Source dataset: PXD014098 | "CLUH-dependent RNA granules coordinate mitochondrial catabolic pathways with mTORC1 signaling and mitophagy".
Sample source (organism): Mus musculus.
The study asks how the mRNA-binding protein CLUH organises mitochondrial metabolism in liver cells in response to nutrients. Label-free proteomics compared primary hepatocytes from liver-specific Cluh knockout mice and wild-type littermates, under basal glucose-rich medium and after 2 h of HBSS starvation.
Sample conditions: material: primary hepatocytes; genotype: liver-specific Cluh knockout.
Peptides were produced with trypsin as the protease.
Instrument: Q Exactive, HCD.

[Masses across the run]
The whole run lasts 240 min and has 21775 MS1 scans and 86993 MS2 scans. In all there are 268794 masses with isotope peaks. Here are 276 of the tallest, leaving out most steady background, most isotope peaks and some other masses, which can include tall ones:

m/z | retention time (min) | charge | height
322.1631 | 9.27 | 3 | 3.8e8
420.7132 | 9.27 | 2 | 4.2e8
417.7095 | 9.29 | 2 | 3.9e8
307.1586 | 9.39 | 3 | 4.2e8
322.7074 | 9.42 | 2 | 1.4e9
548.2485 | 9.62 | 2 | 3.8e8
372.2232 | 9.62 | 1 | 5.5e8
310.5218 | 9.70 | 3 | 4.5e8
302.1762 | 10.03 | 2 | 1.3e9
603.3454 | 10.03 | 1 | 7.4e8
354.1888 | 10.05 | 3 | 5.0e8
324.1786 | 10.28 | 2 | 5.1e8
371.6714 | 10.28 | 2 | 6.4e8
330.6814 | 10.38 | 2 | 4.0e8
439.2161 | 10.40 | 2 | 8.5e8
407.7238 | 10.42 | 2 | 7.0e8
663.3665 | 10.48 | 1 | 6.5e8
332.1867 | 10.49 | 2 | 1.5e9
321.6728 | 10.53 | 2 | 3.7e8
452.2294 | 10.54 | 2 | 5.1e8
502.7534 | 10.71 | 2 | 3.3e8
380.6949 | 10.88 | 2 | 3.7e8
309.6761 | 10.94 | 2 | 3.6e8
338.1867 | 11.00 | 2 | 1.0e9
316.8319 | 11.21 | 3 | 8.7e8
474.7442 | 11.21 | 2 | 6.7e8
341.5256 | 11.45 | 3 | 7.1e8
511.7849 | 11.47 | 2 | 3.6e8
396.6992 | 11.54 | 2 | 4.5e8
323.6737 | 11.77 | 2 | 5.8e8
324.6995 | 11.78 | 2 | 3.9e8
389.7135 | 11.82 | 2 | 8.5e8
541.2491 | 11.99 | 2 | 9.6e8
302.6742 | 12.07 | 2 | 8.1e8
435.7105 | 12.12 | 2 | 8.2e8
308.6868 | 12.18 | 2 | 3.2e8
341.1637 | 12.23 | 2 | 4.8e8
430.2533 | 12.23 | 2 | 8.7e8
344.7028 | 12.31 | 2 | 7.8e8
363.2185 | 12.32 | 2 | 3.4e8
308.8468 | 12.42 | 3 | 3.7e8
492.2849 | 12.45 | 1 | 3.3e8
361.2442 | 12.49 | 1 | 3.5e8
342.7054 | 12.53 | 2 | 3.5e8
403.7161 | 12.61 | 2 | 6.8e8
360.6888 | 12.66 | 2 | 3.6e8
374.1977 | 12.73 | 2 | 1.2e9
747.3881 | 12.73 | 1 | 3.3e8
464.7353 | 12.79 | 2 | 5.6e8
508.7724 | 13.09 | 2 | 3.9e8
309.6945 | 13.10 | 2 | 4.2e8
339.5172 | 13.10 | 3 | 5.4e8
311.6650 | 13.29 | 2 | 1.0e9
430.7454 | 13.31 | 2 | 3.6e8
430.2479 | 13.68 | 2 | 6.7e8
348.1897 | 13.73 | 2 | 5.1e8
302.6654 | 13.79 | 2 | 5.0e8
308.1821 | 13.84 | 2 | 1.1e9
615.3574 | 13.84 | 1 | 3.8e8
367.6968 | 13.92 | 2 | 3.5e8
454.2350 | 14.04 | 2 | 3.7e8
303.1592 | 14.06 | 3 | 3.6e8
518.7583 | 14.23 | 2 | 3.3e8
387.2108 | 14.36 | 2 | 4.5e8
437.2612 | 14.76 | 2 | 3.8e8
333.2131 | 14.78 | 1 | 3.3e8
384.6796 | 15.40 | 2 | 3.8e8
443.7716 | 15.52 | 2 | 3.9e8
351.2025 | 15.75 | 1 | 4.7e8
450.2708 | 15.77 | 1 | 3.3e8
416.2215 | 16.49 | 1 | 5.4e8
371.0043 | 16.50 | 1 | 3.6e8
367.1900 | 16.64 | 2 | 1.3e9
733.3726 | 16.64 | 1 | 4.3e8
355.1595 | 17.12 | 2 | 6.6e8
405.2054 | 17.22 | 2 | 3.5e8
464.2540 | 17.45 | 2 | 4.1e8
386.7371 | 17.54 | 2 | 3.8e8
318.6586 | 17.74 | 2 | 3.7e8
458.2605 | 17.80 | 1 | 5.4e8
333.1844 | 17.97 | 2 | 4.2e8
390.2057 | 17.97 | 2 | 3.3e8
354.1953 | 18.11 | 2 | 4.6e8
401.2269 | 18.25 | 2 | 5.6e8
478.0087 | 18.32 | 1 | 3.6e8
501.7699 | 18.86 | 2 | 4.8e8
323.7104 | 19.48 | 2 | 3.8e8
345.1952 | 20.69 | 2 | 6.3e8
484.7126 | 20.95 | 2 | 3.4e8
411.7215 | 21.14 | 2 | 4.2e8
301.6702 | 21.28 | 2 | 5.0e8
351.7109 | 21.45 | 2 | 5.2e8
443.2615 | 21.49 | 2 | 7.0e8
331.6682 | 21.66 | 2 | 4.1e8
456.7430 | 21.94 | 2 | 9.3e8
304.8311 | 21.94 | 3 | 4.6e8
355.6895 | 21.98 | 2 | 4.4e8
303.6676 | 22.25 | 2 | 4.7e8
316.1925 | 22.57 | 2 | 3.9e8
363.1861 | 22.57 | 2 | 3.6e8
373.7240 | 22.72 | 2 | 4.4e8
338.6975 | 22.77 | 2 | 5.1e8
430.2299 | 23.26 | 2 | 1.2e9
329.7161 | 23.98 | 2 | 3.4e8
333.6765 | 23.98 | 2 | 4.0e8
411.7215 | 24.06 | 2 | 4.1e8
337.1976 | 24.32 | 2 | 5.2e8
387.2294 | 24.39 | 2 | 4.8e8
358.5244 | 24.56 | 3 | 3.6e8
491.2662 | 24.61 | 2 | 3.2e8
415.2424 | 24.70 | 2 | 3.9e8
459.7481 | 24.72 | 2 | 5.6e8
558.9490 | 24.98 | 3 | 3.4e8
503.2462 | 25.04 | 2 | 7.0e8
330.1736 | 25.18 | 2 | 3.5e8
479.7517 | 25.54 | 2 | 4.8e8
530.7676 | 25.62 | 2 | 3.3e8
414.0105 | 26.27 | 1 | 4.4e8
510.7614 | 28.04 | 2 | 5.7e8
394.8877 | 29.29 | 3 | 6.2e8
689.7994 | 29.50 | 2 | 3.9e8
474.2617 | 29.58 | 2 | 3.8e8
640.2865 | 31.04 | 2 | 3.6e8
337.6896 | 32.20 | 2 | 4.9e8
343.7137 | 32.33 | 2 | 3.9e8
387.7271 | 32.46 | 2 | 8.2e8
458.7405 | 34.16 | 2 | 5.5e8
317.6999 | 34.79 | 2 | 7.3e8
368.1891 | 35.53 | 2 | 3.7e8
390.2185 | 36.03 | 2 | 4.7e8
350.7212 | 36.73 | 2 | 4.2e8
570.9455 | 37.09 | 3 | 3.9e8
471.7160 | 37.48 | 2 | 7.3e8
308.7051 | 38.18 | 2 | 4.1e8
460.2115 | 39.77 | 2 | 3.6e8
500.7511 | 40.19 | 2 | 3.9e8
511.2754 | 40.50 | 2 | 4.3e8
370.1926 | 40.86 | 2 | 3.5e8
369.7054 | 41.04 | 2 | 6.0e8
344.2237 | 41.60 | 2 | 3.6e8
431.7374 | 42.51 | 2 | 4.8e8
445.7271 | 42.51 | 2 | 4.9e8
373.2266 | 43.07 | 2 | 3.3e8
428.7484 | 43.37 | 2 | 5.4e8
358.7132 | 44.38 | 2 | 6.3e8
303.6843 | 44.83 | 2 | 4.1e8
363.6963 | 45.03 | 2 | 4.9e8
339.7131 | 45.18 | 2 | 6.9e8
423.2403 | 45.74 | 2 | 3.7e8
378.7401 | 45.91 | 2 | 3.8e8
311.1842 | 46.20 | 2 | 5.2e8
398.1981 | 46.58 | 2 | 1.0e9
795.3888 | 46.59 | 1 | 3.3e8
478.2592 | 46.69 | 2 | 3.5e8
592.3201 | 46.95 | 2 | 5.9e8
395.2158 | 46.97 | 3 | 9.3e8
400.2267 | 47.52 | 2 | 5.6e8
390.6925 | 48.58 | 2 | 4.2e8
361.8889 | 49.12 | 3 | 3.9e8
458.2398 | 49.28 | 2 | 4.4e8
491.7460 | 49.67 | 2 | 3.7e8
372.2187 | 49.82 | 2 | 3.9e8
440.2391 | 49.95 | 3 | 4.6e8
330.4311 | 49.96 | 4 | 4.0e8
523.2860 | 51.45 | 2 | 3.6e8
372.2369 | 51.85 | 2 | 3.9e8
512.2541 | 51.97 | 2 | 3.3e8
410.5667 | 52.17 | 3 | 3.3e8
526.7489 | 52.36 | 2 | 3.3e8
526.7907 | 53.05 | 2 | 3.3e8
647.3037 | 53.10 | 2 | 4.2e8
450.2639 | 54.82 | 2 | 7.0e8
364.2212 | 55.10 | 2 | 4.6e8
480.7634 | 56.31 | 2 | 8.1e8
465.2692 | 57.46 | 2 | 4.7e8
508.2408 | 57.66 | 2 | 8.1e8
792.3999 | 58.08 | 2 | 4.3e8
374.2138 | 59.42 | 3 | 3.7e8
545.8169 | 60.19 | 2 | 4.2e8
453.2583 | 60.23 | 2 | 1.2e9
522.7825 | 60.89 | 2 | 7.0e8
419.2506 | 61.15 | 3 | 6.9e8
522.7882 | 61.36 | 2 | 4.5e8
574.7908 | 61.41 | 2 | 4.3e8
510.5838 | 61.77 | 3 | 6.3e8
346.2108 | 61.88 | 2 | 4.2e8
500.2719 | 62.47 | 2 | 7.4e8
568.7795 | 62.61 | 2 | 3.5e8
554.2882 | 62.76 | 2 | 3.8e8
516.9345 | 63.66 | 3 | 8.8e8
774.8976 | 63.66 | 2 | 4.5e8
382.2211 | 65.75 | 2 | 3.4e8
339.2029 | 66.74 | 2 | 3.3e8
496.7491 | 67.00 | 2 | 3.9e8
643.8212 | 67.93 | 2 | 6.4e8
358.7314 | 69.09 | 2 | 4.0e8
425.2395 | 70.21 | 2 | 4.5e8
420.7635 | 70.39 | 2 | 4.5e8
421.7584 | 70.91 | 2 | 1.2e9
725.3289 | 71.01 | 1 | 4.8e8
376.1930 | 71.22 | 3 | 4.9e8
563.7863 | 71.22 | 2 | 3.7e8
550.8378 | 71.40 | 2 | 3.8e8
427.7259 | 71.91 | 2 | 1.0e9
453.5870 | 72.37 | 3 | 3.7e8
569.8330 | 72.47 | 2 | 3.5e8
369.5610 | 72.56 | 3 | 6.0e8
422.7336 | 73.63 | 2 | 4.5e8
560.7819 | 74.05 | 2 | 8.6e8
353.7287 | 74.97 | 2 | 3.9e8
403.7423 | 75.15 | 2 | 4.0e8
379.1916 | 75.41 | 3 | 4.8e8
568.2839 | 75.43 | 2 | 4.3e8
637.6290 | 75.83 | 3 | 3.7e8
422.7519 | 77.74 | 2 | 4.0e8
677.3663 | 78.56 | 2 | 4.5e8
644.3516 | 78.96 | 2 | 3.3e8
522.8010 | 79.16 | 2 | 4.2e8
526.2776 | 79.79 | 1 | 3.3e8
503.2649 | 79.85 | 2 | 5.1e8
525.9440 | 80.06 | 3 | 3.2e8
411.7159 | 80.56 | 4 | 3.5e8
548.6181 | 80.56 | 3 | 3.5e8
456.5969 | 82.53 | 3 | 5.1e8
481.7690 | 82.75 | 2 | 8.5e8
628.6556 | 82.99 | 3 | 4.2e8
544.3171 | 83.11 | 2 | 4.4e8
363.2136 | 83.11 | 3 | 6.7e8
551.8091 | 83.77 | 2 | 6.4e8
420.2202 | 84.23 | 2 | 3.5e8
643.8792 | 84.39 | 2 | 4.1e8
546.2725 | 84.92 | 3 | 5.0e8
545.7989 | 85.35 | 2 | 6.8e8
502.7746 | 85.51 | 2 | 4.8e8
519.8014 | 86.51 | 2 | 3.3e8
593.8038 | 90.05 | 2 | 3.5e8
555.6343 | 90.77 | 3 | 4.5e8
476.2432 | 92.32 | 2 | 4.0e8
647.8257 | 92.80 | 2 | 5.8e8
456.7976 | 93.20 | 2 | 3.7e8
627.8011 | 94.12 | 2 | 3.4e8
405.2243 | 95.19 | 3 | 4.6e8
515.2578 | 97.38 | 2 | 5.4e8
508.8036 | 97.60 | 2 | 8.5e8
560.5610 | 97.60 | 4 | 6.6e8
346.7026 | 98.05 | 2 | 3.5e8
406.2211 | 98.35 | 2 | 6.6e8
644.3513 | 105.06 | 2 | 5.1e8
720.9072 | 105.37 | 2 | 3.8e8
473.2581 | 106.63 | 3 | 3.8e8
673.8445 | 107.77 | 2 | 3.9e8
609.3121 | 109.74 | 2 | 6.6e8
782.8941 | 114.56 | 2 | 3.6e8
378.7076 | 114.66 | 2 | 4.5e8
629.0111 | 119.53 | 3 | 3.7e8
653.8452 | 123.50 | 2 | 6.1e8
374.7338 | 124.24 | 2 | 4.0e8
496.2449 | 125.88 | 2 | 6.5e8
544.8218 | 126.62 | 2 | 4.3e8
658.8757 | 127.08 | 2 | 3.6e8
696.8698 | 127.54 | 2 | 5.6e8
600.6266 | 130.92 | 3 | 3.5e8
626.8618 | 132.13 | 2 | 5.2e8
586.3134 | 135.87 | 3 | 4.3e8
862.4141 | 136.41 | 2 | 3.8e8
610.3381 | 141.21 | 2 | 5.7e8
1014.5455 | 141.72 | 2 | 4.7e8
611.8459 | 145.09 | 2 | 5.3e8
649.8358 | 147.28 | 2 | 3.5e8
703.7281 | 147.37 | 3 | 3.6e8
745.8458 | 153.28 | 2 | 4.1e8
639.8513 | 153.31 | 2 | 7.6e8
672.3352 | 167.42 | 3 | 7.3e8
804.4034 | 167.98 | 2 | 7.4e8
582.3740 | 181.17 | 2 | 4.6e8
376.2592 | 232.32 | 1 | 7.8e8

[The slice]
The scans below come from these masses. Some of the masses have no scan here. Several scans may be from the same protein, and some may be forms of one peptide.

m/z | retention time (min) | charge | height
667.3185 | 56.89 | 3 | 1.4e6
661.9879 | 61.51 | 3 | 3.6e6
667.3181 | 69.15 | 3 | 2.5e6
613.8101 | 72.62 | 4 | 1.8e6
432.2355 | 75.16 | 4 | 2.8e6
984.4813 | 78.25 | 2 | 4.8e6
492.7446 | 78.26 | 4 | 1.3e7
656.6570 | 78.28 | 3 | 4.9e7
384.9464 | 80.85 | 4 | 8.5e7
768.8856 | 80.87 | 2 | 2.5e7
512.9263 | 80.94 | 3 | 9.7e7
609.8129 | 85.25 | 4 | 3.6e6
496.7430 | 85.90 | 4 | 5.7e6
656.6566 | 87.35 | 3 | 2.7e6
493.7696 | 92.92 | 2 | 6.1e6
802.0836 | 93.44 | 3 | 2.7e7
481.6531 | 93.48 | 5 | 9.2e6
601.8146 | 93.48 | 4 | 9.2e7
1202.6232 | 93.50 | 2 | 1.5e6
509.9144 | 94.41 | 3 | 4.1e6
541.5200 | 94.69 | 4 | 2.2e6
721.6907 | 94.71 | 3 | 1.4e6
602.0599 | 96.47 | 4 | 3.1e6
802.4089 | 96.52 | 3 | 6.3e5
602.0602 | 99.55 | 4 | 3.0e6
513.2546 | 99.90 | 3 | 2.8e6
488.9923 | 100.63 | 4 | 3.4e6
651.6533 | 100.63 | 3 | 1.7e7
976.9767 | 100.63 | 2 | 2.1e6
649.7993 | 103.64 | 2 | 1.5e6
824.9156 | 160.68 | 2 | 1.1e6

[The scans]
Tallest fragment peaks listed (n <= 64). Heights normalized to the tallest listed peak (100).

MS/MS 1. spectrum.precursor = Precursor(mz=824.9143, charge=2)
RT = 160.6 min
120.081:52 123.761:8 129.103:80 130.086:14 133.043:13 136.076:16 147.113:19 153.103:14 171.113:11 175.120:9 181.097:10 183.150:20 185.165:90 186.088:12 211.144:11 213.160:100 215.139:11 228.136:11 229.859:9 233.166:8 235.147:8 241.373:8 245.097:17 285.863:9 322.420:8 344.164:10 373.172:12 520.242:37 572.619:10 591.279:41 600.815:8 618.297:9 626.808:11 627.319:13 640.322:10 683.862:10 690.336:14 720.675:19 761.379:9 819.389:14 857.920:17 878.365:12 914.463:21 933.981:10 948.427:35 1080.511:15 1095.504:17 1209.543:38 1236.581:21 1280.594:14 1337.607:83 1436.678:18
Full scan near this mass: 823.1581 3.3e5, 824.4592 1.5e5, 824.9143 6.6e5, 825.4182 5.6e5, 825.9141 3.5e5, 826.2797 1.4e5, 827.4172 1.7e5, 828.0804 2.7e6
What each peak is: [(147.113, "y1 +K"), (373.172, "y3 +D[Dehydrated]E"), (520.242, "y4 +F"), (591.279, "y5 +A"), (819.389, "y7 +EV"), (948.427, "y8 +E"), (1095.504, "y9 +F"), (1209.543, "y10 +N"), (1280.594, "y11 +A"), (1337.607, "y12 +G"), (1436.678, "y13 +V"), (213.160, "b2 +VL"), (129.103, "y1-H2O"), (130.086, "y1-NH3"), (185.165, "a2"), (171.113, "VA internal"), (186.088, "AN internal"), (228.136, "VGA internal"), (120.081, "immonium F")]
Candidates, best first:
- VLVGANFEEVAFD[Dehydrated]EK	moderate, 70%
- VLVGANFEEVAFDE[Dehydrated]K	very low, 20%

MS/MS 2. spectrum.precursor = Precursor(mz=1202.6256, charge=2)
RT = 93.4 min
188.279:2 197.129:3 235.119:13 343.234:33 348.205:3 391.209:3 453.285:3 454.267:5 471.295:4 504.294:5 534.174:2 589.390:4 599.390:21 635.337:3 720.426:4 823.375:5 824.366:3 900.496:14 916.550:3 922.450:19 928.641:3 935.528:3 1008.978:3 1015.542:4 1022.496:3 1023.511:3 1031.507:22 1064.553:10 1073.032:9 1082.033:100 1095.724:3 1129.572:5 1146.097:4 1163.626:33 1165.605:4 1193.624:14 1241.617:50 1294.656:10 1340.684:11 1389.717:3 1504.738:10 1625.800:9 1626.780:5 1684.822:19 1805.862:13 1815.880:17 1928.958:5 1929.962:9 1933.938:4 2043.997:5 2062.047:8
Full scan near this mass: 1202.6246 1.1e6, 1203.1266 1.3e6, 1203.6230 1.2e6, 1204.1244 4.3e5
What each peak is: [(343.234, "y3 +PVK"), (471.295, "y4 +Q"), (599.390, "y5 +K"), (900.496, "y7 +WD"), (1241.617, "y10 +PED"), (1340.684, "y11 +V"), (1684.822, "y14 +SQE"), (1815.880, "y15 +M"), (1928.958, "y16 +L"), (1082.033, "y18++ +PH"), (1146.097, "y19++ +K"), (589.390, "b5"), (720.426, "b6 +M"), (935.528, "b8 +SQ"), (1064.553, "b9 +E"), (1163.626, "b10 +V"), (1389.717, "b12 +PE"), (1504.738, "b13 +D"), (1805.862, "b15 +WD"), (1933.938, "b16 +K"), (1031.507, "b17++ +Q"), (1129.572, "b19++ +PV"), (453.285, "y4-H2O"), (454.267, "y4-NH3"), (1073.032, "y18-H2O++"), (2043.997, "b17-H2O"), (1022.496, "b17-H2O++"), (1193.624, "prec-H2O++"), (197.129, "VP internal"), (235.119, "PH internal"), (348.205, "PHL internal"), (1929.962, "y16 isotope")]
Candidates, best first:
- IKPHLMSQEVPEDWDKQPVK	very high, 99%

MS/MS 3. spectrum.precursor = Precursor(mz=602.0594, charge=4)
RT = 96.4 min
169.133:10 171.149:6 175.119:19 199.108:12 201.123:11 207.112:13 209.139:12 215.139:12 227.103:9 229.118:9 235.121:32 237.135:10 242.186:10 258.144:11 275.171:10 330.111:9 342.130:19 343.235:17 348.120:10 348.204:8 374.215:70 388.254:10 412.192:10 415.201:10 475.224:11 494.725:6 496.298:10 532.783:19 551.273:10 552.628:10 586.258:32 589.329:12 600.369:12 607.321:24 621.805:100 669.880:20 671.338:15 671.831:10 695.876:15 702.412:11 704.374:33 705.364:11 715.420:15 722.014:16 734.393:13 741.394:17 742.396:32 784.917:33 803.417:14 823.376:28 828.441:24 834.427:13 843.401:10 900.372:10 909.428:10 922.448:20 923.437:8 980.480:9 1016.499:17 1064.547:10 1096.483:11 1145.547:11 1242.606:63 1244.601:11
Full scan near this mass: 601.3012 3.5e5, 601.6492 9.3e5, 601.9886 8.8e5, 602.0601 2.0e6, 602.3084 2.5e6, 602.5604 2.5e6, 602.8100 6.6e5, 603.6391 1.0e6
Against scan 2, the neutral mass is about 0.97 Da heavier. Shared peaks include that scan's b9 and y3. Moved by the same mass: scan 2's y5 to 600.369, y10 to 1242.606.
What each peak is: [(343.235, "y3 +PVK"), (600.369, "y5 +KQ[Deamidated]"), (1016.499, "y8 +DWD"), (1145.547, "y9 +E"), (1242.606, "y10 +P"), (621.805, "y10++"), (671.338, "y11++ +V"), (843.401, "y14++ +SQE"), (722.014, "y18+++"), (242.186, "b2 +IK"), (1064.547, "b9"), (532.783, "b9++"), (702.412, "b6-H2O"), (342.130, "PED internal"), (348.204, "PHL internal")]
Candidates, best first:
- IKPHLMSQEVPEDWDKQ[Deamidated]PVK	high, 90%

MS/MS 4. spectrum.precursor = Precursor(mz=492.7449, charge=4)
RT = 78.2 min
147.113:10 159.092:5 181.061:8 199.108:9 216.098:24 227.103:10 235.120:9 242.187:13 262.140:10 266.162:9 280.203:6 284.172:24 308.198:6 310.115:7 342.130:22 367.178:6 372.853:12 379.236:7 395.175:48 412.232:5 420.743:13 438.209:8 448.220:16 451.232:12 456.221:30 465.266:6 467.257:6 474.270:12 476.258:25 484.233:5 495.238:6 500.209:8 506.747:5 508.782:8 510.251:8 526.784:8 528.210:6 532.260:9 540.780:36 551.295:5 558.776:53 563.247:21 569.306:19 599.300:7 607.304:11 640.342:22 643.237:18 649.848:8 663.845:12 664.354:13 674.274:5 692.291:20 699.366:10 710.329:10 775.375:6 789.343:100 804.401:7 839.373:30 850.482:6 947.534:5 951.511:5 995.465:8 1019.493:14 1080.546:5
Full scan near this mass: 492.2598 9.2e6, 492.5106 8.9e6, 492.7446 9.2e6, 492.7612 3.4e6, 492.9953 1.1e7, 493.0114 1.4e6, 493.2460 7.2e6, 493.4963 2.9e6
What each peak is: [(147.113, "y1 +K"), (262.140, "y2 +D"), (448.220, "y3 +W"), (563.247, "y4 +D"), (692.291, "y5 +E"), (789.343, "y6 +P"), (395.175, "y6++"), (242.187, "b2 +IK"), (412.232, "b7++"), (951.511, "b8 +Q"), (476.258, "b8++"), (1080.546, "b9 +E"), (540.780, "b9++"), (216.098, "y3-NH3++"), (674.274, "y5-H2O"), (467.257, "b8-H2O++"), (199.108, "PE-CO internal"), (227.103, "PE internal"), (235.120, "PH internal"), (342.130, "PED internal"), (495.238, "PHLM[Oxidation] internal"), (528.210, "PEDW internal"), (643.237, "PEDWD internal"), (710.329, "PHLM[Oxidation]SQ internal"), (159.092, "immonium W")]
Candidates, best first:
- IKPHLM[Oxidation]SQEVPEDWDK	very high, 99%
Looks chimeric with: SQLSHLSHEPPLAIGDHK, charge 4, m/z 492.26; its peaks: y2 284.172, y4 456.221, y5 569.306, y6 640.342, y8 850.482, y9 947.534, b9 1019.493

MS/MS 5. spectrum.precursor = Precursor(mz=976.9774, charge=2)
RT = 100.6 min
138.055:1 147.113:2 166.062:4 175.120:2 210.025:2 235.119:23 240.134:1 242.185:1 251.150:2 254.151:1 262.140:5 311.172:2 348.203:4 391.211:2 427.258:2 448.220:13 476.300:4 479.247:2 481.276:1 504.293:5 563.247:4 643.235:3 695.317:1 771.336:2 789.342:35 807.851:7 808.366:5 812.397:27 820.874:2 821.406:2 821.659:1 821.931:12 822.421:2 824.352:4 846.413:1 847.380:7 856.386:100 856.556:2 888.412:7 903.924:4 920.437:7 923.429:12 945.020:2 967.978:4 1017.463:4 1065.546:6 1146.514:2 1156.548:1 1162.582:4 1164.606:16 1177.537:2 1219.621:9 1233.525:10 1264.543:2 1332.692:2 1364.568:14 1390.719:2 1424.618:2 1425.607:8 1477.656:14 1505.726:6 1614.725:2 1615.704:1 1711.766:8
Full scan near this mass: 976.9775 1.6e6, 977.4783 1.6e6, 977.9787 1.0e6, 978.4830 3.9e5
Relative to scan 4, the neutral mass is about 15.01 Da lighter. The peaks in common include that scan's b2, y1, y2, y3, y4 and y6. Shifted by that mass: scan 4's b9 to 1065.546.
What each peak is: [(147.113, "y1 +K"), (262.140, "y2 +D"), (448.220, "y3 +W"), (563.247, "y4 +D"), (789.342, "y6 +PE"), (888.412, "y7 +V"), (1017.463, "y8 +E"), (1233.525, "y10 +SQ[Deamidated]"), (1364.568, "y11 +M"), (1477.656, "y12 +L"), (1614.725, "y13 +H"), (807.851, "y13++"), (1711.766, "y14 +P"), (856.386, "y14++"), (920.437, "y15++ +K"), (242.185, "b2 +IK"), (476.300, "b4 +PH"), (1065.546, "b9"), (1164.606, "b10 +V"), (1390.719, "b12 +PE"), (1505.726, "b13 +D"), (846.413, "b14++ +W"), (903.924, "b15++ +D"), (771.336, "y6-H2O"), (847.380, "y14-H2O++"), (967.978, "prec-H2O++"), (235.119, "PH internal"), (251.150, "HL internal"), (348.203, "PHL internal"), (479.247, "PHLM internal"), (643.235, "PEDWD internal"), (695.317, "PHLMSQ[Deamidated] internal")]
Candidates, best first:
- IKPHLMSQ[Deamidated]EVPEDWDK	very high, 99%

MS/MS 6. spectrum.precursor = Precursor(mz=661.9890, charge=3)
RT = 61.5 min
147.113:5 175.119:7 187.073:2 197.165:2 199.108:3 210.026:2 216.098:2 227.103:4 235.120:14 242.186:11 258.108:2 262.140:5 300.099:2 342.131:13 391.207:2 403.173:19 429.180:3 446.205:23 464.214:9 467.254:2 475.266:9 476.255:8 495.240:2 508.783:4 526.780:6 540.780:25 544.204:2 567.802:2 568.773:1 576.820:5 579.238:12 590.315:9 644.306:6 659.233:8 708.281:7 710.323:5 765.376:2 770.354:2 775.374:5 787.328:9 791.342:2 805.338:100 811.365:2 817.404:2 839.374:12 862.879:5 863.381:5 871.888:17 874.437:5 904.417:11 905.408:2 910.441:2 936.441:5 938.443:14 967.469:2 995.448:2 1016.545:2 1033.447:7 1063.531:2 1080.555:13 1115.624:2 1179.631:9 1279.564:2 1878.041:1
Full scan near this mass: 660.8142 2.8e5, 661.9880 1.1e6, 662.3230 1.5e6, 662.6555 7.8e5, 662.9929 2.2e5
Relative to scan 4, this peptide measures about 15.99 Da heavier. The peaks in common include scan 4's b2, b8++, b9, b9++, y1 and y2. Moved by the same mass, divided by the ion's charge: scan 4's y3 to 464.214, y4 to 579.238, y5 to 708.281, y6 to 805.338, y6++ to 403.173.
What each peak is: [(147.113, "y1 +K"), (262.140, "y2 +D"), (464.214, "y3 +W[Oxidation]"), (579.238, "y4 +D"), (708.281, "y5 +E"), (805.338, "y6 +P"), (403.173, "y6++"), (1033.447, "y8 +EV"), (871.888, "y14++"), (242.186, "b2 +IK"), (476.255, "b8++"), (1080.555, "b9 +E"), (540.780, "b9++"), (1179.631, "b10 +V"), (590.315, "b10++"), (446.205, "y3-H2O"), (787.328, "y6-H2O"), (862.879, "y14-H2O++"), (863.381, "y14-NH3++"), (467.254, "b8-H2O++"), (1063.531, "b9-NH3"), (1115.624, "b10-CH4SO"), (199.108, "PE-CO internal"), (216.098, "SQ internal"), (227.103, "PE internal"), (235.120, "PH internal"), (258.108, "QE internal"), (342.131, "PED internal"), (495.240, "PHLM[Oxidation] internal"), (544.204, "PEDW[Oxidation] internal"), (659.233, "PEDW[Oxidation]D internal")]
Candidates, best first:
- IKPHLM[Oxidation]SQEVPEDW[Oxidation]DK	moderate, 75%
- IKPH[Oxidation]LMSQEVPEDW[Oxidation]DK	very low, 5%
- IKP[Oxidation]HLMSQEVPEDW[Oxidation]DK	very low, 5%

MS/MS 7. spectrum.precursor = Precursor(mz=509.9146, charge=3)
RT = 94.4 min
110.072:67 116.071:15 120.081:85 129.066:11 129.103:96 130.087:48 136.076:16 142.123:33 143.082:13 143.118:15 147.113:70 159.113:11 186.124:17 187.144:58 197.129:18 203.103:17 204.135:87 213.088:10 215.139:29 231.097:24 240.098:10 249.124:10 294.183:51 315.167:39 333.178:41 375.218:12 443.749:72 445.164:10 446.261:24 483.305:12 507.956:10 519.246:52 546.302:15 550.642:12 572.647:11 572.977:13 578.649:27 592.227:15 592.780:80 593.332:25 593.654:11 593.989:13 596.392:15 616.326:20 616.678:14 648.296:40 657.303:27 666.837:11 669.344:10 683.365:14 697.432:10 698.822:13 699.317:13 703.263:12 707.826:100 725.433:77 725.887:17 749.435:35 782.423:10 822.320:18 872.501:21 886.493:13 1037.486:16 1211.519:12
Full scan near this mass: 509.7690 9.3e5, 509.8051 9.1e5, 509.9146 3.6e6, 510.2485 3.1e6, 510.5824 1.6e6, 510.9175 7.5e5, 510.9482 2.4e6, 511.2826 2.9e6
What each peak is: [(147.113, "y1 +K"), (204.135, "y2 +G"), (333.178, "y3 +E"), (446.261, "y4 +L"), (593.332, "y5 +F"), (749.435, "y6 +R"), (375.218, "y6++"), (886.493, "y7 +H"), (443.749, "y7++"), (1037.486, "y8 +C[Trioxidation]"), (519.246, "y8++"), (592.780, "y9++ +F"), (657.303, "y10++ +E"), (707.826, "y11++ +T"), (215.139, "b2 +IT"), (129.103, "y1-H2O"), (130.087, "y1-NH3"), (186.124, "y2-H2O"), (315.167, "y3-H2O"), (648.296, "y10-H2O++"), (698.822, "y11-H2O++"), (699.317, "y11-NH3++"), (197.129, "b2-H2O"), (187.144, "a2"), (203.103, "TE-CO internal"), (213.088, "TE-H2O internal"), (231.097, "TE internal"), (445.164, "C[Trioxidation]HR internal"), (546.302, "RFLE internal"), (592.227, "FC[Trioxidation]HR internal"), (110.072, "immonium H"), (120.081, "immonium F")]
Candidates, best first:
- ITEFC[Trioxidation]HRFLEGK	high, 90%

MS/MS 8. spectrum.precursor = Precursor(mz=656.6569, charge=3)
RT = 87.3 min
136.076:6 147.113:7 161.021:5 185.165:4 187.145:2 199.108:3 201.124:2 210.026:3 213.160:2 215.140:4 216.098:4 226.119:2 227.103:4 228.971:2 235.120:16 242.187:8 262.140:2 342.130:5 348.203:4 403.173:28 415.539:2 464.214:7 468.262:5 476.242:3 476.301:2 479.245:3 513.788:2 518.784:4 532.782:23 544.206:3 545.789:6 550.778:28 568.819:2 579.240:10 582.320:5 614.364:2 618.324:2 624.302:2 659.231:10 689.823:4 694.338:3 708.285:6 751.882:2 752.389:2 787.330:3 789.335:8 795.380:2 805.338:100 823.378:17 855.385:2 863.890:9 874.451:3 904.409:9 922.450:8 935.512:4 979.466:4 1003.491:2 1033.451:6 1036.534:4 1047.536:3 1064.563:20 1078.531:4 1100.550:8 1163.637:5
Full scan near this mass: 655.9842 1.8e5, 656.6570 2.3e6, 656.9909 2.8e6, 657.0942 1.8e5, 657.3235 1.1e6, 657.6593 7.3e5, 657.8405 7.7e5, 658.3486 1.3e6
The same neutral mass as scan 4, at another charge, but 9 min later. A modification may sit on another residue here, which would move the fragments between the two sites. Shared peaks include scan 4's b2, y1 and y2.
What each peak is: [(147.113, "y1 +K"), (262.140, "y2 +D"), (464.214, "y3 +W[Oxidation]"), (579.240, "y4 +D"), (708.285, "y5 +E"), (805.338, "y6 +P"), (403.173, "y6++"), (904.409, "y7 +V"), (1033.451, "y8 +E"), (863.890, "y14++"), (242.187, "b2 +IK"), (476.301, "b4 +PH"), (935.512, "b8"), (468.262, "b8++"), (1064.563, "b9 +E"), (532.782, "b9++"), (1163.637, "b10 +V"), (582.320, "b10++"), (787.330, "y6-H2O"), (855.385, "y14-NH3++"), (1047.536, "b9-NH3"), (199.108, "PE-CO internal"), (216.098, "SQ internal"), (227.103, "PE internal"), (235.120, "PH internal"), (342.130, "PED internal"), (348.203, "PHL internal"), (479.245, "PHLM internal"), (544.206, "PEDW[Oxidation] internal"), (659.231, "PEDW[Oxidation]D internal"), (694.338, "PHLMSQ internal")]
Candidates, best first:
- IKPHLMSQEVPEDW[Oxidation]DK	high, 90%

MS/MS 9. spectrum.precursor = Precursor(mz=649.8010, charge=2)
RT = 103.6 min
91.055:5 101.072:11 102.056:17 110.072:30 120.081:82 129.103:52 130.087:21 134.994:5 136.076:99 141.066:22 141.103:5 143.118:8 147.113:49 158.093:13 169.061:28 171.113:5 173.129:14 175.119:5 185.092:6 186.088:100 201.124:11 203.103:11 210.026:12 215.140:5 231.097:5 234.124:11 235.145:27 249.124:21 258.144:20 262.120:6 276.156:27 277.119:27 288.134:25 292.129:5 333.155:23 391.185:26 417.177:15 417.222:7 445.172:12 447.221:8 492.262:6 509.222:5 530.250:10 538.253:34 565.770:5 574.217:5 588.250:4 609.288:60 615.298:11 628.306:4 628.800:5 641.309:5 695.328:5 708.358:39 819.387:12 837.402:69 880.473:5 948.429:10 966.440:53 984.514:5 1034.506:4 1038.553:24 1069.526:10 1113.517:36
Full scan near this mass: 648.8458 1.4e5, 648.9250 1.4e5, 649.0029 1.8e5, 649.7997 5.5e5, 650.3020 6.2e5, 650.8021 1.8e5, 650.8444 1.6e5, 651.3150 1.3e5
What each peak is: [(147.113, "y1 +K"), (276.156, "y2 +E"), (391.185, "y3 +D"), (538.253, "y4 +F"), (609.288, "y5 +A"), (708.358, "y6 +V"), (837.402, "y7 +E"), (966.440, "y8 +E"), (1113.517, "y9 +F"), (186.088, "b2 +AN"), (333.155, "b3 +F"), (129.103, "y1-H2O"), (130.087, "y1-NH3"), (258.144, "y2-H2O"), (819.387, "y7-H2O"), (948.429, "y8-H2O"), (169.061, "b2-NH3"), (445.172, "b4-NH3"), (574.217, "b5-NH3"), (158.093, "a2"), (143.118, "VA-CO internal"), (171.113, "VA internal"), (234.124, "NF-CO internal"), (249.124, "FE-CO internal"), (262.120, "NF internal"), (277.119, "FE internal"), (102.056, "immonium E"), (120.081, "immonium F")]
Candidates, best first:
- ANFEEVAFDEK	very high, 99%

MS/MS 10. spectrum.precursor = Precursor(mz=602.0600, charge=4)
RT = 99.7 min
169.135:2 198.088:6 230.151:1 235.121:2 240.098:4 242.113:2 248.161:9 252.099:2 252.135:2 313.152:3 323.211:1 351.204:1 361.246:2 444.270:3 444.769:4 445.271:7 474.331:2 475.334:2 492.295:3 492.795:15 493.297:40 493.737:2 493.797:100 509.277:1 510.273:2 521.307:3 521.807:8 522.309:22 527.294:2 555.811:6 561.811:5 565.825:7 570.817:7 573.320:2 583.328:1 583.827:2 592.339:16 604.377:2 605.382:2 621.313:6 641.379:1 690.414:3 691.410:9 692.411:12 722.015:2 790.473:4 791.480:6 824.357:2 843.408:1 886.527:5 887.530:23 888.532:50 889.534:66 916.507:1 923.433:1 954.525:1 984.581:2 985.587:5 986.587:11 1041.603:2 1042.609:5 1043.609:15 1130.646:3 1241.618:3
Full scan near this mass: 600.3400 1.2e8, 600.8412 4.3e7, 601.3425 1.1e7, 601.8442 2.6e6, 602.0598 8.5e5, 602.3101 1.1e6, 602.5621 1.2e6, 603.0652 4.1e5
What each peak is: none made
Candidates, best first: unassigned

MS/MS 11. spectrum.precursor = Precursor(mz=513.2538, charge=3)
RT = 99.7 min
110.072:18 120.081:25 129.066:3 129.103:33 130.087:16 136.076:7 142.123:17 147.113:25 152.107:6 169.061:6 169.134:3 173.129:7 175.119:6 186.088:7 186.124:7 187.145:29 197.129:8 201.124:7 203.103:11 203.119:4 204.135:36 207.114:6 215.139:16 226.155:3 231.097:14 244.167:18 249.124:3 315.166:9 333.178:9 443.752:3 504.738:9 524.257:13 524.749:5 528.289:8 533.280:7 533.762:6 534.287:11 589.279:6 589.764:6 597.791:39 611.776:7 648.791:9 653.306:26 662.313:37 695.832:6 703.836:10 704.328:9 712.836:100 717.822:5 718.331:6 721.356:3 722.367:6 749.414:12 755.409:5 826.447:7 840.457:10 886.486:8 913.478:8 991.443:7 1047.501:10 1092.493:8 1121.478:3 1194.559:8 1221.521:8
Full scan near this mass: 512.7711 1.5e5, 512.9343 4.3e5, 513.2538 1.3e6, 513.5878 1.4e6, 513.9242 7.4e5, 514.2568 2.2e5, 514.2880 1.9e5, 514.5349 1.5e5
What each peak is: [(147.113, "y1 +K"), (204.135, "y2 +G"), (333.178, "y3 +E"), (1047.501, "y8"), (524.257, "y8++"), (597.791, "y9++ +F"), (662.313, "y10++ +E"), (712.836, "y11++ +T"), (215.139, "b2 +IT"), (1092.493, "b8"), (129.103, "y1-H2O"), (130.087, "y1-NH3"), (186.124, "y2-H2O"), (315.166, "y3-H2O"), (589.279, "y9-NH3++"), (653.306, "y10-H2O++"), (703.836, "y11-H2O++"), (704.328, "y11-NH3++"), (197.129, "b2-H2O"), (187.145, "a2"), (203.103, "TE-CO internal"), (231.097, "TE internal"), (110.072, "immonium H"), (120.081, "immonium F")]
Candidates, best first:
- ITEFC[Carbamidomethyl]HR[Deamidated]FLEGK	very low, 25%

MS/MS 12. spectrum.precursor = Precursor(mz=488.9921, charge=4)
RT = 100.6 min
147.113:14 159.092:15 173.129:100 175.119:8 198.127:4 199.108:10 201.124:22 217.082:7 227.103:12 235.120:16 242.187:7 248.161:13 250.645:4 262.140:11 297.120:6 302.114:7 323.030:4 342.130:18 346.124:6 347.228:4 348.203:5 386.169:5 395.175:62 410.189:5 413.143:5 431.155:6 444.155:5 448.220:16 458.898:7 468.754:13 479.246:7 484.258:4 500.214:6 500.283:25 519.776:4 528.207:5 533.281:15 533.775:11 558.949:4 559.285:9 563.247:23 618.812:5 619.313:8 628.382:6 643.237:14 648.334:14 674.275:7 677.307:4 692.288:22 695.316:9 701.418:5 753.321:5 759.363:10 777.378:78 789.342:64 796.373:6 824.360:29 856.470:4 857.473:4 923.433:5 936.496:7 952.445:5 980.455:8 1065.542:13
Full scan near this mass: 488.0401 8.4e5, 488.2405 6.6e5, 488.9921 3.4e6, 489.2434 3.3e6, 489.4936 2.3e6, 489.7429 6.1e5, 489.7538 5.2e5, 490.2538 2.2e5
Same neutral mass as scan 5, in a different charge state and at about the same time. The peaks in common include that scan's b2, b9, y1, y2, y3, y4 and y6.
What each peak is: [(147.113, "y1 +K"), (262.140, "y2 +D"), (448.220, "y3 +W"), (563.247, "y4 +D"), (692.288, "y5 +E"), (789.342, "y6 +P"), (395.175, "y6++"), (242.187, "b2 +IK"), (936.496, "b8"), (468.754, "b8++"), (1065.542, "b9 +E"), (674.275, "y5-H2O"), (386.169, "y6-H2O++"), (342.130, "PED internal"), (346.124, "SQ[Deamidated]E internal"), (348.203, "PHL internal"), (431.155, "EDW internal"), (479.246, "PHLM internal"), (528.207, "PEDW internal"), (643.237, "PEDWD internal"), (695.316, "PHLMSQ[Deamidated] internal"), (159.092, "immonium W")]
Candidates, best first:
- IKPHLMSQ[Deamidated]EVPEDWDK	high, 90%

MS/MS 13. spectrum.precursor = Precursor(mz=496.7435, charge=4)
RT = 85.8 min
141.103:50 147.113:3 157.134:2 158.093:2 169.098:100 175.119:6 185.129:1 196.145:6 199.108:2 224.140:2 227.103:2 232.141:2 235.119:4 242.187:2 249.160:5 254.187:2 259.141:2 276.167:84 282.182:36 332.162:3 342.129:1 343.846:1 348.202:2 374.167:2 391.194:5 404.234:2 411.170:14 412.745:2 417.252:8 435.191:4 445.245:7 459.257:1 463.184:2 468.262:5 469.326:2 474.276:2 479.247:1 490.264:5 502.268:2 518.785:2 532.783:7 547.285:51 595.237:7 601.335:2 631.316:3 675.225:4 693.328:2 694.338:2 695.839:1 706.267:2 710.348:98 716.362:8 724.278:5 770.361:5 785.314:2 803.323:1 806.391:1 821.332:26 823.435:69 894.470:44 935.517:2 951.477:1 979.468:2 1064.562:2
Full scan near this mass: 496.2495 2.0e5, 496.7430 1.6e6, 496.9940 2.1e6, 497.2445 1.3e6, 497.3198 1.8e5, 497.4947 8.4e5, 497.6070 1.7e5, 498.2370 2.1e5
What each peak is: [(147.113, "y1 +K"), (595.237, "y4 +DW[Dioxidation]D"), (724.278, "y5 +E"), (821.332, "y6 +P"), (411.170, "y6++"), (242.187, "b2 +IK"), (404.234, "b7++"), (935.517, "b8 +Q"), (468.262, "b8++"), (1064.562, "b9 +E"), (532.783, "b9++"), (463.184, "y3-NH3"), (706.267, "y5-H2O"), (803.323, "y6-H2O"), (459.257, "b8-H2O++")]
Candidates, best first:
- IKPHLMSQEVPEDW[Dioxidation]DK	low, 40%

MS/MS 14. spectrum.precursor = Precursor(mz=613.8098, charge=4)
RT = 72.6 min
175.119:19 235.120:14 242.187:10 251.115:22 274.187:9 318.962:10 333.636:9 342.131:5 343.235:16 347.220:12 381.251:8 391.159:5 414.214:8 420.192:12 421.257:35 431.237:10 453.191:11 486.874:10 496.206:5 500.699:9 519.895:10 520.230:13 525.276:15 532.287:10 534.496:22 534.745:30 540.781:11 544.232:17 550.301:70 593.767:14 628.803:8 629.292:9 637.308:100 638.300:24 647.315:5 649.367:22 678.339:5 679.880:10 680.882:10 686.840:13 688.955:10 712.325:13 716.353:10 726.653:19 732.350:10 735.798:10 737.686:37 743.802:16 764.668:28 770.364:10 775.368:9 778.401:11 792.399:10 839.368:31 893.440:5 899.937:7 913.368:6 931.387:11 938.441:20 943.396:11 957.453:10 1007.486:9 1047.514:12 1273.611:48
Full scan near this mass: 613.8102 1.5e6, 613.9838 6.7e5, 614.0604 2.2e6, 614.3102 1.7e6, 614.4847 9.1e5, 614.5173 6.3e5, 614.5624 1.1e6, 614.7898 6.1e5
What each peak is: [(343.235, "y3 +PVK"), (1047.514, "y8"), (1273.611, "y10 +PE"), (637.308, "y10++"), (686.840, "y11++ +V"), (737.686, "y18+++"), (242.187, "b2 +IK"), (540.781, "b9++"), (342.131, "PED internal")]
Candidates, best first:
- IKPHLM[Oxidation]SQEVPEDW[Dioxidation]DKQPVK	very low, 35%

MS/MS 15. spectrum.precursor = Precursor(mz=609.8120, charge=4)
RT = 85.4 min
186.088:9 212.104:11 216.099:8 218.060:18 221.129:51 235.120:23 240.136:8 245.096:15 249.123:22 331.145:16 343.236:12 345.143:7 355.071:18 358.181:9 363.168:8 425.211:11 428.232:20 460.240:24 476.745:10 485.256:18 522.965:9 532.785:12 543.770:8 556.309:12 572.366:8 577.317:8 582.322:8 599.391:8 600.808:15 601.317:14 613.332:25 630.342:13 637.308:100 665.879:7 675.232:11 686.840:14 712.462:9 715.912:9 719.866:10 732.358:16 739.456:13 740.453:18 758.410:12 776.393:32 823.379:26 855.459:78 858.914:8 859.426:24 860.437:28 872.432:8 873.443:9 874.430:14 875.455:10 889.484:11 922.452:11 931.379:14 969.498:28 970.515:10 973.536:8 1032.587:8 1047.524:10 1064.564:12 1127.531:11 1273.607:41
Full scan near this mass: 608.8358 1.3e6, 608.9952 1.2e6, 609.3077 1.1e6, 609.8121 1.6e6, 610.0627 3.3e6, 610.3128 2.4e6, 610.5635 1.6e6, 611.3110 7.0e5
What each peak is: [(343.236, "y3 +PVK"), (599.391, "y5 +KQ"), (1047.524, "y8 +DW[Dioxidation]D"), (1273.607, "y10 +PE"), (637.308, "y10++"), (425.211, "y10+++"), (686.840, "y11++ +V"), (858.914, "y14++ +SQE"), (732.358, "y18+++"), (1064.564, "b9"), (532.785, "b9++"), (582.322, "b10++ +V"), (572.366, "b5-NH3"), (345.143, "SQE internal"), (675.232, "PEDW[Dioxidation]D internal")]
Candidates, best first:
- IKPHLMSQEVPEDW[Dioxidation]DKQPVK	low, 40%

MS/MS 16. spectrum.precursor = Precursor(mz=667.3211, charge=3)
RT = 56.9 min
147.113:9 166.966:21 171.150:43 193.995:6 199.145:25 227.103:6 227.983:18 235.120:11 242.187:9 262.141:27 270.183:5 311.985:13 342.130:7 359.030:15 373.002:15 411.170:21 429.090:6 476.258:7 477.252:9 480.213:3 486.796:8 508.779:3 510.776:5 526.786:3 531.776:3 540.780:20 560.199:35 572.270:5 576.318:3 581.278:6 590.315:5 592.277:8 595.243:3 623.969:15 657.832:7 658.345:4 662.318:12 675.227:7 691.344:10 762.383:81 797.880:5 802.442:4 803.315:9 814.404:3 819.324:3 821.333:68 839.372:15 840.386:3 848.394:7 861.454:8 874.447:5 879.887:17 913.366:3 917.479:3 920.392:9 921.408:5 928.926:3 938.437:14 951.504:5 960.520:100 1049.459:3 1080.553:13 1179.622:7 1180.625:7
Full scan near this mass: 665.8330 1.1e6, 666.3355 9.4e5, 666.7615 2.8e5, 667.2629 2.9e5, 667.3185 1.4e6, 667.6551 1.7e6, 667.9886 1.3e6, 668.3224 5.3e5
Relative to scan 4, the neutral mass is about 31.99 Da heavier. Recurring here: that scan's b2, b8, b8++, b9, b9++, y1 and y2. Moved by the same mass, divided by the ion's charge: scan 4's y3 to 480.213, y4 to 595.243, y6 to 821.333, y6++ to 411.170.
What each peak is: [(147.113, "y1 +K"), (262.141, "y2 +D"), (480.213, "y3 +W[Dioxidation]"), (595.243, "y4 +D"), (821.333, "y6 +PE"), (411.170, "y6++"), (879.887, "y14++"), (242.187, "b2 +IK"), (951.504, "b8"), (476.258, "b8++"), (1080.553, "b9 +E"), (540.780, "b9++"), (1179.622, "b10 +V"), (590.315, "b10++"), (803.315, "y6-H2O"), (531.776, "b9-H2O++"), (342.130, "PED internal"), (560.199, "PEDW[Dioxidation] internal"), (675.227, "PEDW[Dioxidation]D internal"), (1180.625, "b10 isotope")]
Candidates, best first:
- IKPHLM[Oxidation]SQEVPEDW[Dioxidation]DK	high, 85%

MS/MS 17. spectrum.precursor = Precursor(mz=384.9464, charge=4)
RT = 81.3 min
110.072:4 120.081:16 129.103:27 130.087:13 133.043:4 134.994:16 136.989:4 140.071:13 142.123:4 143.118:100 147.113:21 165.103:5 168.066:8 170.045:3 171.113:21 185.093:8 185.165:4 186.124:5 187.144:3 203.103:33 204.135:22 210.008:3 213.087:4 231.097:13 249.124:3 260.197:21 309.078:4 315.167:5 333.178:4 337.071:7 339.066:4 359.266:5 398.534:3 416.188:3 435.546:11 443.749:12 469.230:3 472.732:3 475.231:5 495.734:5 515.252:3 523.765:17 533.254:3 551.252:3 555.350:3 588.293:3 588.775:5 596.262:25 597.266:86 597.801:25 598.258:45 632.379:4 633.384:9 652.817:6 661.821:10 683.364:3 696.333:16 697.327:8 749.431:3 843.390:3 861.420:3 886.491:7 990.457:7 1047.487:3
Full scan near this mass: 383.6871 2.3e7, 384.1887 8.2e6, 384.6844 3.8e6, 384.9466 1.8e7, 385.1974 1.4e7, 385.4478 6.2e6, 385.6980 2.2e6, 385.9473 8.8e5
Against scan 7, the neutral mass is about 9.03 Da heavier. Shared peaks include scan 7's y1, y2, y3, y6, y7 and y7++. Shifted by that mass, divided by the ion's charge: that scan's y8++ to 523.765, y10++ to 661.821.
What each peak is: [(147.113, "y1 +K"), (204.135, "y2 +G"), (333.178, "y3 +E"), (749.431, "y6 +RFL"), (886.491, "y7 +H"), (443.749, "y7++"), (523.765, "y8++ +C[Carbamidomethyl]"), (398.534, "y9+++ +F"), (661.821, "y10++ +E"), (475.231, "y11+++ +T"), (129.103, "y1-H2O"), (130.087, "y1-NH3"), (186.124, "y2-H2O"), (315.167, "y3-H2O"), (515.252, "y8-NH3++"), (588.293, "y9-H2O++"), (652.817, "y10-H2O++"), (187.144, "a2"), (110.072, "immonium H"), (120.081, "immonium F"), (133.043, "immonium C(cam)")]
Candidates, best first:
- ITEFC[Carbamidomethyl]HRFLEGK	very high, 99%

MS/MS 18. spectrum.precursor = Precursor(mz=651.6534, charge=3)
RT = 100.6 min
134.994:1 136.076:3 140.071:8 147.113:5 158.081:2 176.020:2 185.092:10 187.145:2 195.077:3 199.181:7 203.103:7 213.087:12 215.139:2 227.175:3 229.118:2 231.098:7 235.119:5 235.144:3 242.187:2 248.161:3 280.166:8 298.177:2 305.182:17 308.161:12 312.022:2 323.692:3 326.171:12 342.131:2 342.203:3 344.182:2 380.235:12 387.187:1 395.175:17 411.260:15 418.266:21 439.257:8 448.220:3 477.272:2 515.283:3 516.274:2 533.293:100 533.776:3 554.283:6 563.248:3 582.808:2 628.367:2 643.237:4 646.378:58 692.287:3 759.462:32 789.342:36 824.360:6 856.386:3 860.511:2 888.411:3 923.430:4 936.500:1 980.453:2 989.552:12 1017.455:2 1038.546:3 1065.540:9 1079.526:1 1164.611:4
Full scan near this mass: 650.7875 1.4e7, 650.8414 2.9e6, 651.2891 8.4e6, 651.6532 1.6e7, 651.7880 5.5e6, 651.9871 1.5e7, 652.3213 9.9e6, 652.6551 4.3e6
Same neutral mass as scan 12, at another charge and at about the same time. The peaks in common include scan 12's b8, b9, y1, y3, y4, y5, y6 and y6++.
What each peak is: [(147.113, "y1 +K"), (448.220, "y3 +WD"), (563.248, "y4 +D"), (692.287, "y5 +E"), (789.342, "y6 +P"), (395.175, "y6++"), (888.411, "y7 +V"), (1017.455, "y8 +E"), (856.386, "y14++"), (242.187, "b2 +IK"), (936.500, "b8"), (1065.540, "b9 +E"), (1164.611, "b10 +V"), (582.808, "b10++")]
Candidates, best first:
- IKPHLMSQ[Deamidated]EVPEDWDK	high, 90%

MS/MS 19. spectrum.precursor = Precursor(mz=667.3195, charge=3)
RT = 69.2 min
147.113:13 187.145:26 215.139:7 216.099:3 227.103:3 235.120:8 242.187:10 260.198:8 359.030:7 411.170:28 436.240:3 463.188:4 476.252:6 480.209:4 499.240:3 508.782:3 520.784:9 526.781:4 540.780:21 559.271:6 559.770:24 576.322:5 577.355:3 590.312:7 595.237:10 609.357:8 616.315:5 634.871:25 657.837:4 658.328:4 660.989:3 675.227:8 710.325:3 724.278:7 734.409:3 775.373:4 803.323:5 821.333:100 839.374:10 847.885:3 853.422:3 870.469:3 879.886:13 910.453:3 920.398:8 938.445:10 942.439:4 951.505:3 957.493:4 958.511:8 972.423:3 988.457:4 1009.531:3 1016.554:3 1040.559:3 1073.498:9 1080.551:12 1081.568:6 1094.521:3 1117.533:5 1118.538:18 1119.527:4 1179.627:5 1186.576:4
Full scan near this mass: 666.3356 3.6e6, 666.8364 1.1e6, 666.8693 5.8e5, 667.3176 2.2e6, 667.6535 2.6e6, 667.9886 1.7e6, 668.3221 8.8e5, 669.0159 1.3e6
Same precursor as scan 16, but 12 min later. Recurring here: scan 16's b10, b10++, y1, y3, y4, y6, y6++ and y14++.
What each peak is: [(147.113, "y1 +K"), (480.209, "y3 +W[Dioxidation]D"), (595.237, "y4 +D"), (724.278, "y5 +E"), (821.333, "y6 +P"), (411.170, "y6++"), (920.398, "y7 +V"), (879.886, "y14++"), (242.187, "b2 +IK"), (951.505, "b8"), (1080.551, "b9 +E"), (540.780, "b9++"), (1179.627, "b10 +V"), (590.312, "b10++"), (463.188, "y3-NH3"), (803.323, "y6-H2O"), (847.885, "y14-CH4SO++"), (1016.554, "b9-CH4SO"), (216.099, "SQ internal"), (227.103, "PE internal"), (235.120, "PH internal"), (675.227, "PEDW[Dioxidation]D internal"), (710.325, "PHLM[Oxidation]SQ internal")]
Candidates, best first:
- IKPHLM[Oxidation]SQEVPEDW[Dioxidation]DK	moderate, 80%

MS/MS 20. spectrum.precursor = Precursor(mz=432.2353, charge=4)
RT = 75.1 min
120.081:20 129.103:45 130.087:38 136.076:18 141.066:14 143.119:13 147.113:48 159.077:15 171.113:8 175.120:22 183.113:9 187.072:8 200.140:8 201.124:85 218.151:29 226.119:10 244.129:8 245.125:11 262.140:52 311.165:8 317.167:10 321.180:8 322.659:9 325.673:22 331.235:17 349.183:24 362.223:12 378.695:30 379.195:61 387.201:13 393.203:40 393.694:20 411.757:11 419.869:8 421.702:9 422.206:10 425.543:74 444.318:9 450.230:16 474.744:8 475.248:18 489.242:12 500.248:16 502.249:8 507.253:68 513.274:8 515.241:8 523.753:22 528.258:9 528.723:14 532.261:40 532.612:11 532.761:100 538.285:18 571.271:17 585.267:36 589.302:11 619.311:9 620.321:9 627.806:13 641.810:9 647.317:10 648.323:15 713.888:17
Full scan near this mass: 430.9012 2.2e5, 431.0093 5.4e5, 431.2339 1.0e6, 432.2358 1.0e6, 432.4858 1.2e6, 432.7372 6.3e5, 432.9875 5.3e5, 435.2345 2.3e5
What each peak is: [(147.113, "y1 +K"), (218.151, "y2 +A"), (331.235, "y3 +I"), (444.318, "y4 +I"), (713.888, "y12++"), (538.285, "y14+++ +GE"), (171.113, "b2 +LG"), (585.267, "b10++"), (641.810, "b11++ +I"), (129.103, "y1-H2O"), (130.087, "y1-NH3"), (200.140, "y2-H2O"), (201.124, "y2-NH3"), (143.119, "a2"), (136.076, "immonium Y")]
Candidates, best first:
- LGETYKD[Dehydrated]HENIIIAK	low, 50%
- LGET[Dehydrated]YKDHENIIIAK	very low, 15%
- LGETYKDHE[Dehydrated]NIIIAK	very low, 15%

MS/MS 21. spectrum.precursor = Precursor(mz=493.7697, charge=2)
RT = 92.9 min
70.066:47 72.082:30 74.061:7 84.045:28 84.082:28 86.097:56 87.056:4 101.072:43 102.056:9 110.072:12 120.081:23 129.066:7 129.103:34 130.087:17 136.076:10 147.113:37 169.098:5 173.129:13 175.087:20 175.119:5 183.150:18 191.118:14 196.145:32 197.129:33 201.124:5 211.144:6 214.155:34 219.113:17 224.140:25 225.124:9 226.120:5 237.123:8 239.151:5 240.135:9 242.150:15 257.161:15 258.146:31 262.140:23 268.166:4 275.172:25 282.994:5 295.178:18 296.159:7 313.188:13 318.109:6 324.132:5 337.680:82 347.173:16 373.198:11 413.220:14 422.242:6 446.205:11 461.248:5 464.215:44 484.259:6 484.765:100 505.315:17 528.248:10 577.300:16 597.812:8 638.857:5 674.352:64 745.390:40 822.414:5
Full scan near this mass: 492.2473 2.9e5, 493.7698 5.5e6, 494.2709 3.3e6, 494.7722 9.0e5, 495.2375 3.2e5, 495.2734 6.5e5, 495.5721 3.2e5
What each peak is: [(147.113, "y1 +K"), (262.140, "y2 +D"), (464.215, "y3 +W[Oxidation]"), (577.300, "y4 +I"), (674.352, "y5 +P"), (337.680, "y5++"), (745.390, "y6 +A"), (373.198, "y6++"), (242.150, "b2 +QL"), (313.188, "b3 +A"), (129.103, "y1-H2O"), (130.087, "y1-NH3"), (446.205, "y3-H2O"), (224.140, "b2-H2O"), (225.124, "b2-NH3"), (295.178, "b3-H2O"), (296.159, "b3-NH3"), (505.315, "b5-H2O"), (822.414, "b7-H2O"), (101.072, "a1"), (214.155, "a2"), (484.765, "prec-H2O++"), (169.098, "AP internal"), (183.150, "PI-CO internal"), (211.144, "PI internal"), (318.109, "W[Oxidation]D internal"), (413.220, "PIW[Oxidation] internal"), (484.259, "APIW[Oxidation] internal"), (528.248, "PIW[Oxidation]D internal"), (70.066, "immonium P"), (84.045, "immonium Q-NH3"), (84.082, "immonium K-NH3"), (86.097, "immonium L/I")]
Candidates, best first:
- QLAPIW[Oxidation]DK	high, 90%

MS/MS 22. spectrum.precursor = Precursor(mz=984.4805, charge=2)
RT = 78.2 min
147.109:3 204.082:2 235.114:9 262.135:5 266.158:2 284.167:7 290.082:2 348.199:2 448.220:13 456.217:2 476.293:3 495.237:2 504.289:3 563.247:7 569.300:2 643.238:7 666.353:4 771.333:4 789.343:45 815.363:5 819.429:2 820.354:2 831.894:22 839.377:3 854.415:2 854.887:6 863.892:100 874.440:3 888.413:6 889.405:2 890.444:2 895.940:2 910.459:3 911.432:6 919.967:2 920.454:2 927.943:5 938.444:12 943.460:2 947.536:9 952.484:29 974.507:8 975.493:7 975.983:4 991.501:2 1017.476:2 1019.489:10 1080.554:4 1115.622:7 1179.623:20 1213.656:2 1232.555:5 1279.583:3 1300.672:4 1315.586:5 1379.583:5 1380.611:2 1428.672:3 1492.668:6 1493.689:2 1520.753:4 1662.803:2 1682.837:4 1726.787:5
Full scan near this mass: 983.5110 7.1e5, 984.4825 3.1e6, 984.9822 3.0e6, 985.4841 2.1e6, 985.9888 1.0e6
Same neutral mass as scan 4, at another charge and at about the same time. Shared peaks include that scan's b9, y3, y4 and y6.
What each peak is: [(448.220, "y3 +WDK"), (563.247, "y4 +D"), (789.343, "y6 +PE"), (888.413, "y7 +V"), (1232.555, "y10 +SQE"), (1379.583, "y11 +M[Oxidation]"), (1492.668, "y12 +L"), (815.363, "y13++ +H"), (1726.787, "y14 +P"), (863.892, "y14++"), (927.943, "y15++ +K"), (1080.554, "b9"), (1179.623, "b10 +V"), (1520.753, "b13 +PED"), (911.432, "b15++ +WD"), (771.333, "y6-H2O"), (1315.586, "y11-CH4SO"), (1428.672, "y12-CH4SO"), (831.894, "y14-CH4SO++"), (854.887, "y14-H2O++"), (895.940, "y15-CH4SO++"), (1115.622, "b10-CH4SO"), (952.484, "prec-CH4SO++"), (495.237, "PHLM[Oxidation] internal"), (643.238, "PEDWD internal")]
Candidates, best first:
- IKPHLM[Oxidation]SQEVPEDWDK	very high, 99%

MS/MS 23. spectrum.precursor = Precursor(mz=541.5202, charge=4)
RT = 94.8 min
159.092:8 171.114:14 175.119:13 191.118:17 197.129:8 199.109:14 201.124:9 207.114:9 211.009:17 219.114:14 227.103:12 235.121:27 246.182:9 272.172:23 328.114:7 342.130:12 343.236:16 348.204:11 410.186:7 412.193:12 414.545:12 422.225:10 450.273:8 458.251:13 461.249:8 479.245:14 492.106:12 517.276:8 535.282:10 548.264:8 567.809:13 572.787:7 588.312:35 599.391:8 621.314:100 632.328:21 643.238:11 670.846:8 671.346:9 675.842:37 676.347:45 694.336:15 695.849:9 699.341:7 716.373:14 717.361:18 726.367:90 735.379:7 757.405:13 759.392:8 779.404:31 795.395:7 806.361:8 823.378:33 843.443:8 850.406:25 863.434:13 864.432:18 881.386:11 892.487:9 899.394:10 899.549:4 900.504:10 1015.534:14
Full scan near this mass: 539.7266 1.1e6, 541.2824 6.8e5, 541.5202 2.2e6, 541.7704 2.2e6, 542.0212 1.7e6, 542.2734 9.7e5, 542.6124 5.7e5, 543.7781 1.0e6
Against scan 2, this peptide measures about 241.18 Da lighter. Shared peaks include that scan's y3, y5 and y7. Shifted by that mass: scan 2's b5 to 348.204 (b3 here), b6 to 479.245 (b4 here), b8 to 694.336 (b6 here), b9 to 823.378 (b7 here).
What each peak is: [(246.182, "y2 +VK"), (343.236, "y3 +P"), (599.391, "y5 +KQ"), (900.504, "y7 +WD"), (1015.534, "y8 +D"), (572.787, "y9++ +E"), (621.314, "y10++ +P"), (414.545, "y10+++"), (670.846, "y11++ +V"), (235.121, "b2 +PH"), (348.204, "b3 +L"), (479.245, "b4 +M"), (694.336, "b6 +SQ"), (823.378, "b7 +E"), (412.193, "b7++"), (726.367, "y12-H2O++"), (548.264, "b5-H2O"), (197.129, "VP internal"), (199.109, "PE-CO internal"), (227.103, "PE internal"), (342.130, "PED internal"), (643.238, "PEDWD internal"), (159.092, "immonium W"), (671.346, "y11++ isotope")]
Candidates, best first:
- PHLMSQEVPEDWDKQPVK	very high, 99%

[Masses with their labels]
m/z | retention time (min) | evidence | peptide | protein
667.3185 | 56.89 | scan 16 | IKPHLM[Oxidation]SQEVPEDW[Dioxidation]DK | P4hb
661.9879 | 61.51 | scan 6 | IKPHLM[Oxidation]SQEVPEDW[Oxidation]DK (site uncertain) | P4hb
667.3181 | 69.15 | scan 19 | IKPHLM[Oxidation]SQEVPEDW[Dioxidation]DK (uncertain) | P4hb, if the peptide is right
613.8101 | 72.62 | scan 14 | IKPHLM[Oxidation]SQEVPEDW[Dioxidation]DKQPVK (only a guess) | P4hb, if the peptide is right
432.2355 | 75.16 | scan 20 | LGETYKD[Dehydrated]HENIIIAK (uncertain) | P4hb, if the peptide is right
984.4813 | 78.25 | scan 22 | IKPHLM[Oxidation]SQEVPEDWDK | P4hb
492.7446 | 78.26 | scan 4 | IKPHLM[Oxidation]SQEVPEDWDK | P4hb
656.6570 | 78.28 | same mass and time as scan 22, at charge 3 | IKPHLM[Oxidation]SQEVPEDWDK | P4hb
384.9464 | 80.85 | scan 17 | ITEFC[Carbamidomethyl]HRFLEGK | P4hb
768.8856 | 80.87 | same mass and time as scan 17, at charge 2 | ITEFC[Carbamidomethyl]HRFLEGK | P4hb
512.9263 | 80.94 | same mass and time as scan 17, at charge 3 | ITEFC[Carbamidomethyl]HRFLEGK | P4hb
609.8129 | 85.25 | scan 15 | IKPHLMSQEVPEDW[Dioxidation]DKQPVK (only a guess) | P4hb, if the peptide is right
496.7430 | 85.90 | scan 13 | IKPHLMSQEVPEDW[Dioxidation]DK (only a guess) | P4hb, if the peptide is right
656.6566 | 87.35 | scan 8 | IKPHLMSQEVPEDW[Oxidation]DK | P4hb
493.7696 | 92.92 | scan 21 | QLAPIW[Oxidation]DK | P4hb
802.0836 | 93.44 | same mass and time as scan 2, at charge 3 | IKPHLMSQEVPEDWDKQPVK | P4hb
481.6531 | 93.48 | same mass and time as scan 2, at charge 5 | IKPHLMSQEVPEDWDKQPVK | P4hb
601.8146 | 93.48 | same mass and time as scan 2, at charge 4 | IKPHLMSQEVPEDWDKQPVK | P4hb
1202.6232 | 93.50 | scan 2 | IKPHLMSQEVPEDWDKQPVK | P4hb
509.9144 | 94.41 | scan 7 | ITEFC[Trioxidation]HRFLEGK | P4hb
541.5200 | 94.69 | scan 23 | PHLMSQEVPEDWDKQPVK | P4hb
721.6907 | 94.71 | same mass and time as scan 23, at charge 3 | PHLMSQEVPEDWDKQPVK | P4hb
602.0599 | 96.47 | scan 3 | IKPHLMSQEVPEDWDKQ[Deamidated]PVK | P4hb
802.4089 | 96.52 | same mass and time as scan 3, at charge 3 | IKPHLMSQEVPEDWDKQ[Deamidated]PVK | P4hb
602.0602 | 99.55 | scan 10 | unlabelled | -
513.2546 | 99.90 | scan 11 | ITEFC[Carbamidomethyl]HR[Deamidated]FLEGK (only a guess) | P4hb, if the peptide is right
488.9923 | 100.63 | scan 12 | IKPHLMSQ[Deamidated]EVPEDWDK | P4hb
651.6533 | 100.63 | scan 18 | IKPHLMSQ[Deamidated]EVPEDWDK | P4hb
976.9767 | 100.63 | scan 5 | IKPHLMSQ[Deamidated]EVPEDWDK | P4hb
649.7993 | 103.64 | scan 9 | ANFEEVAFDEK | P4hb
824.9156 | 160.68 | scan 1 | VLVGANFEEVAFD[Dehydrated]EK (site uncertain) | P4hb

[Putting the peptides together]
- Scans 1, 2, 3, 4, 5, 6, 7, 8, 9, 12, 16, 17, 18, 21, 22 and 23: 7 peptides of Protein disulfide-isomerase (P4hb, P09103). These scans cover residues 341-387 and 404-411 of its 509 residues. Scans 11, 13, 14, 15, 19 and 20 may belong here too.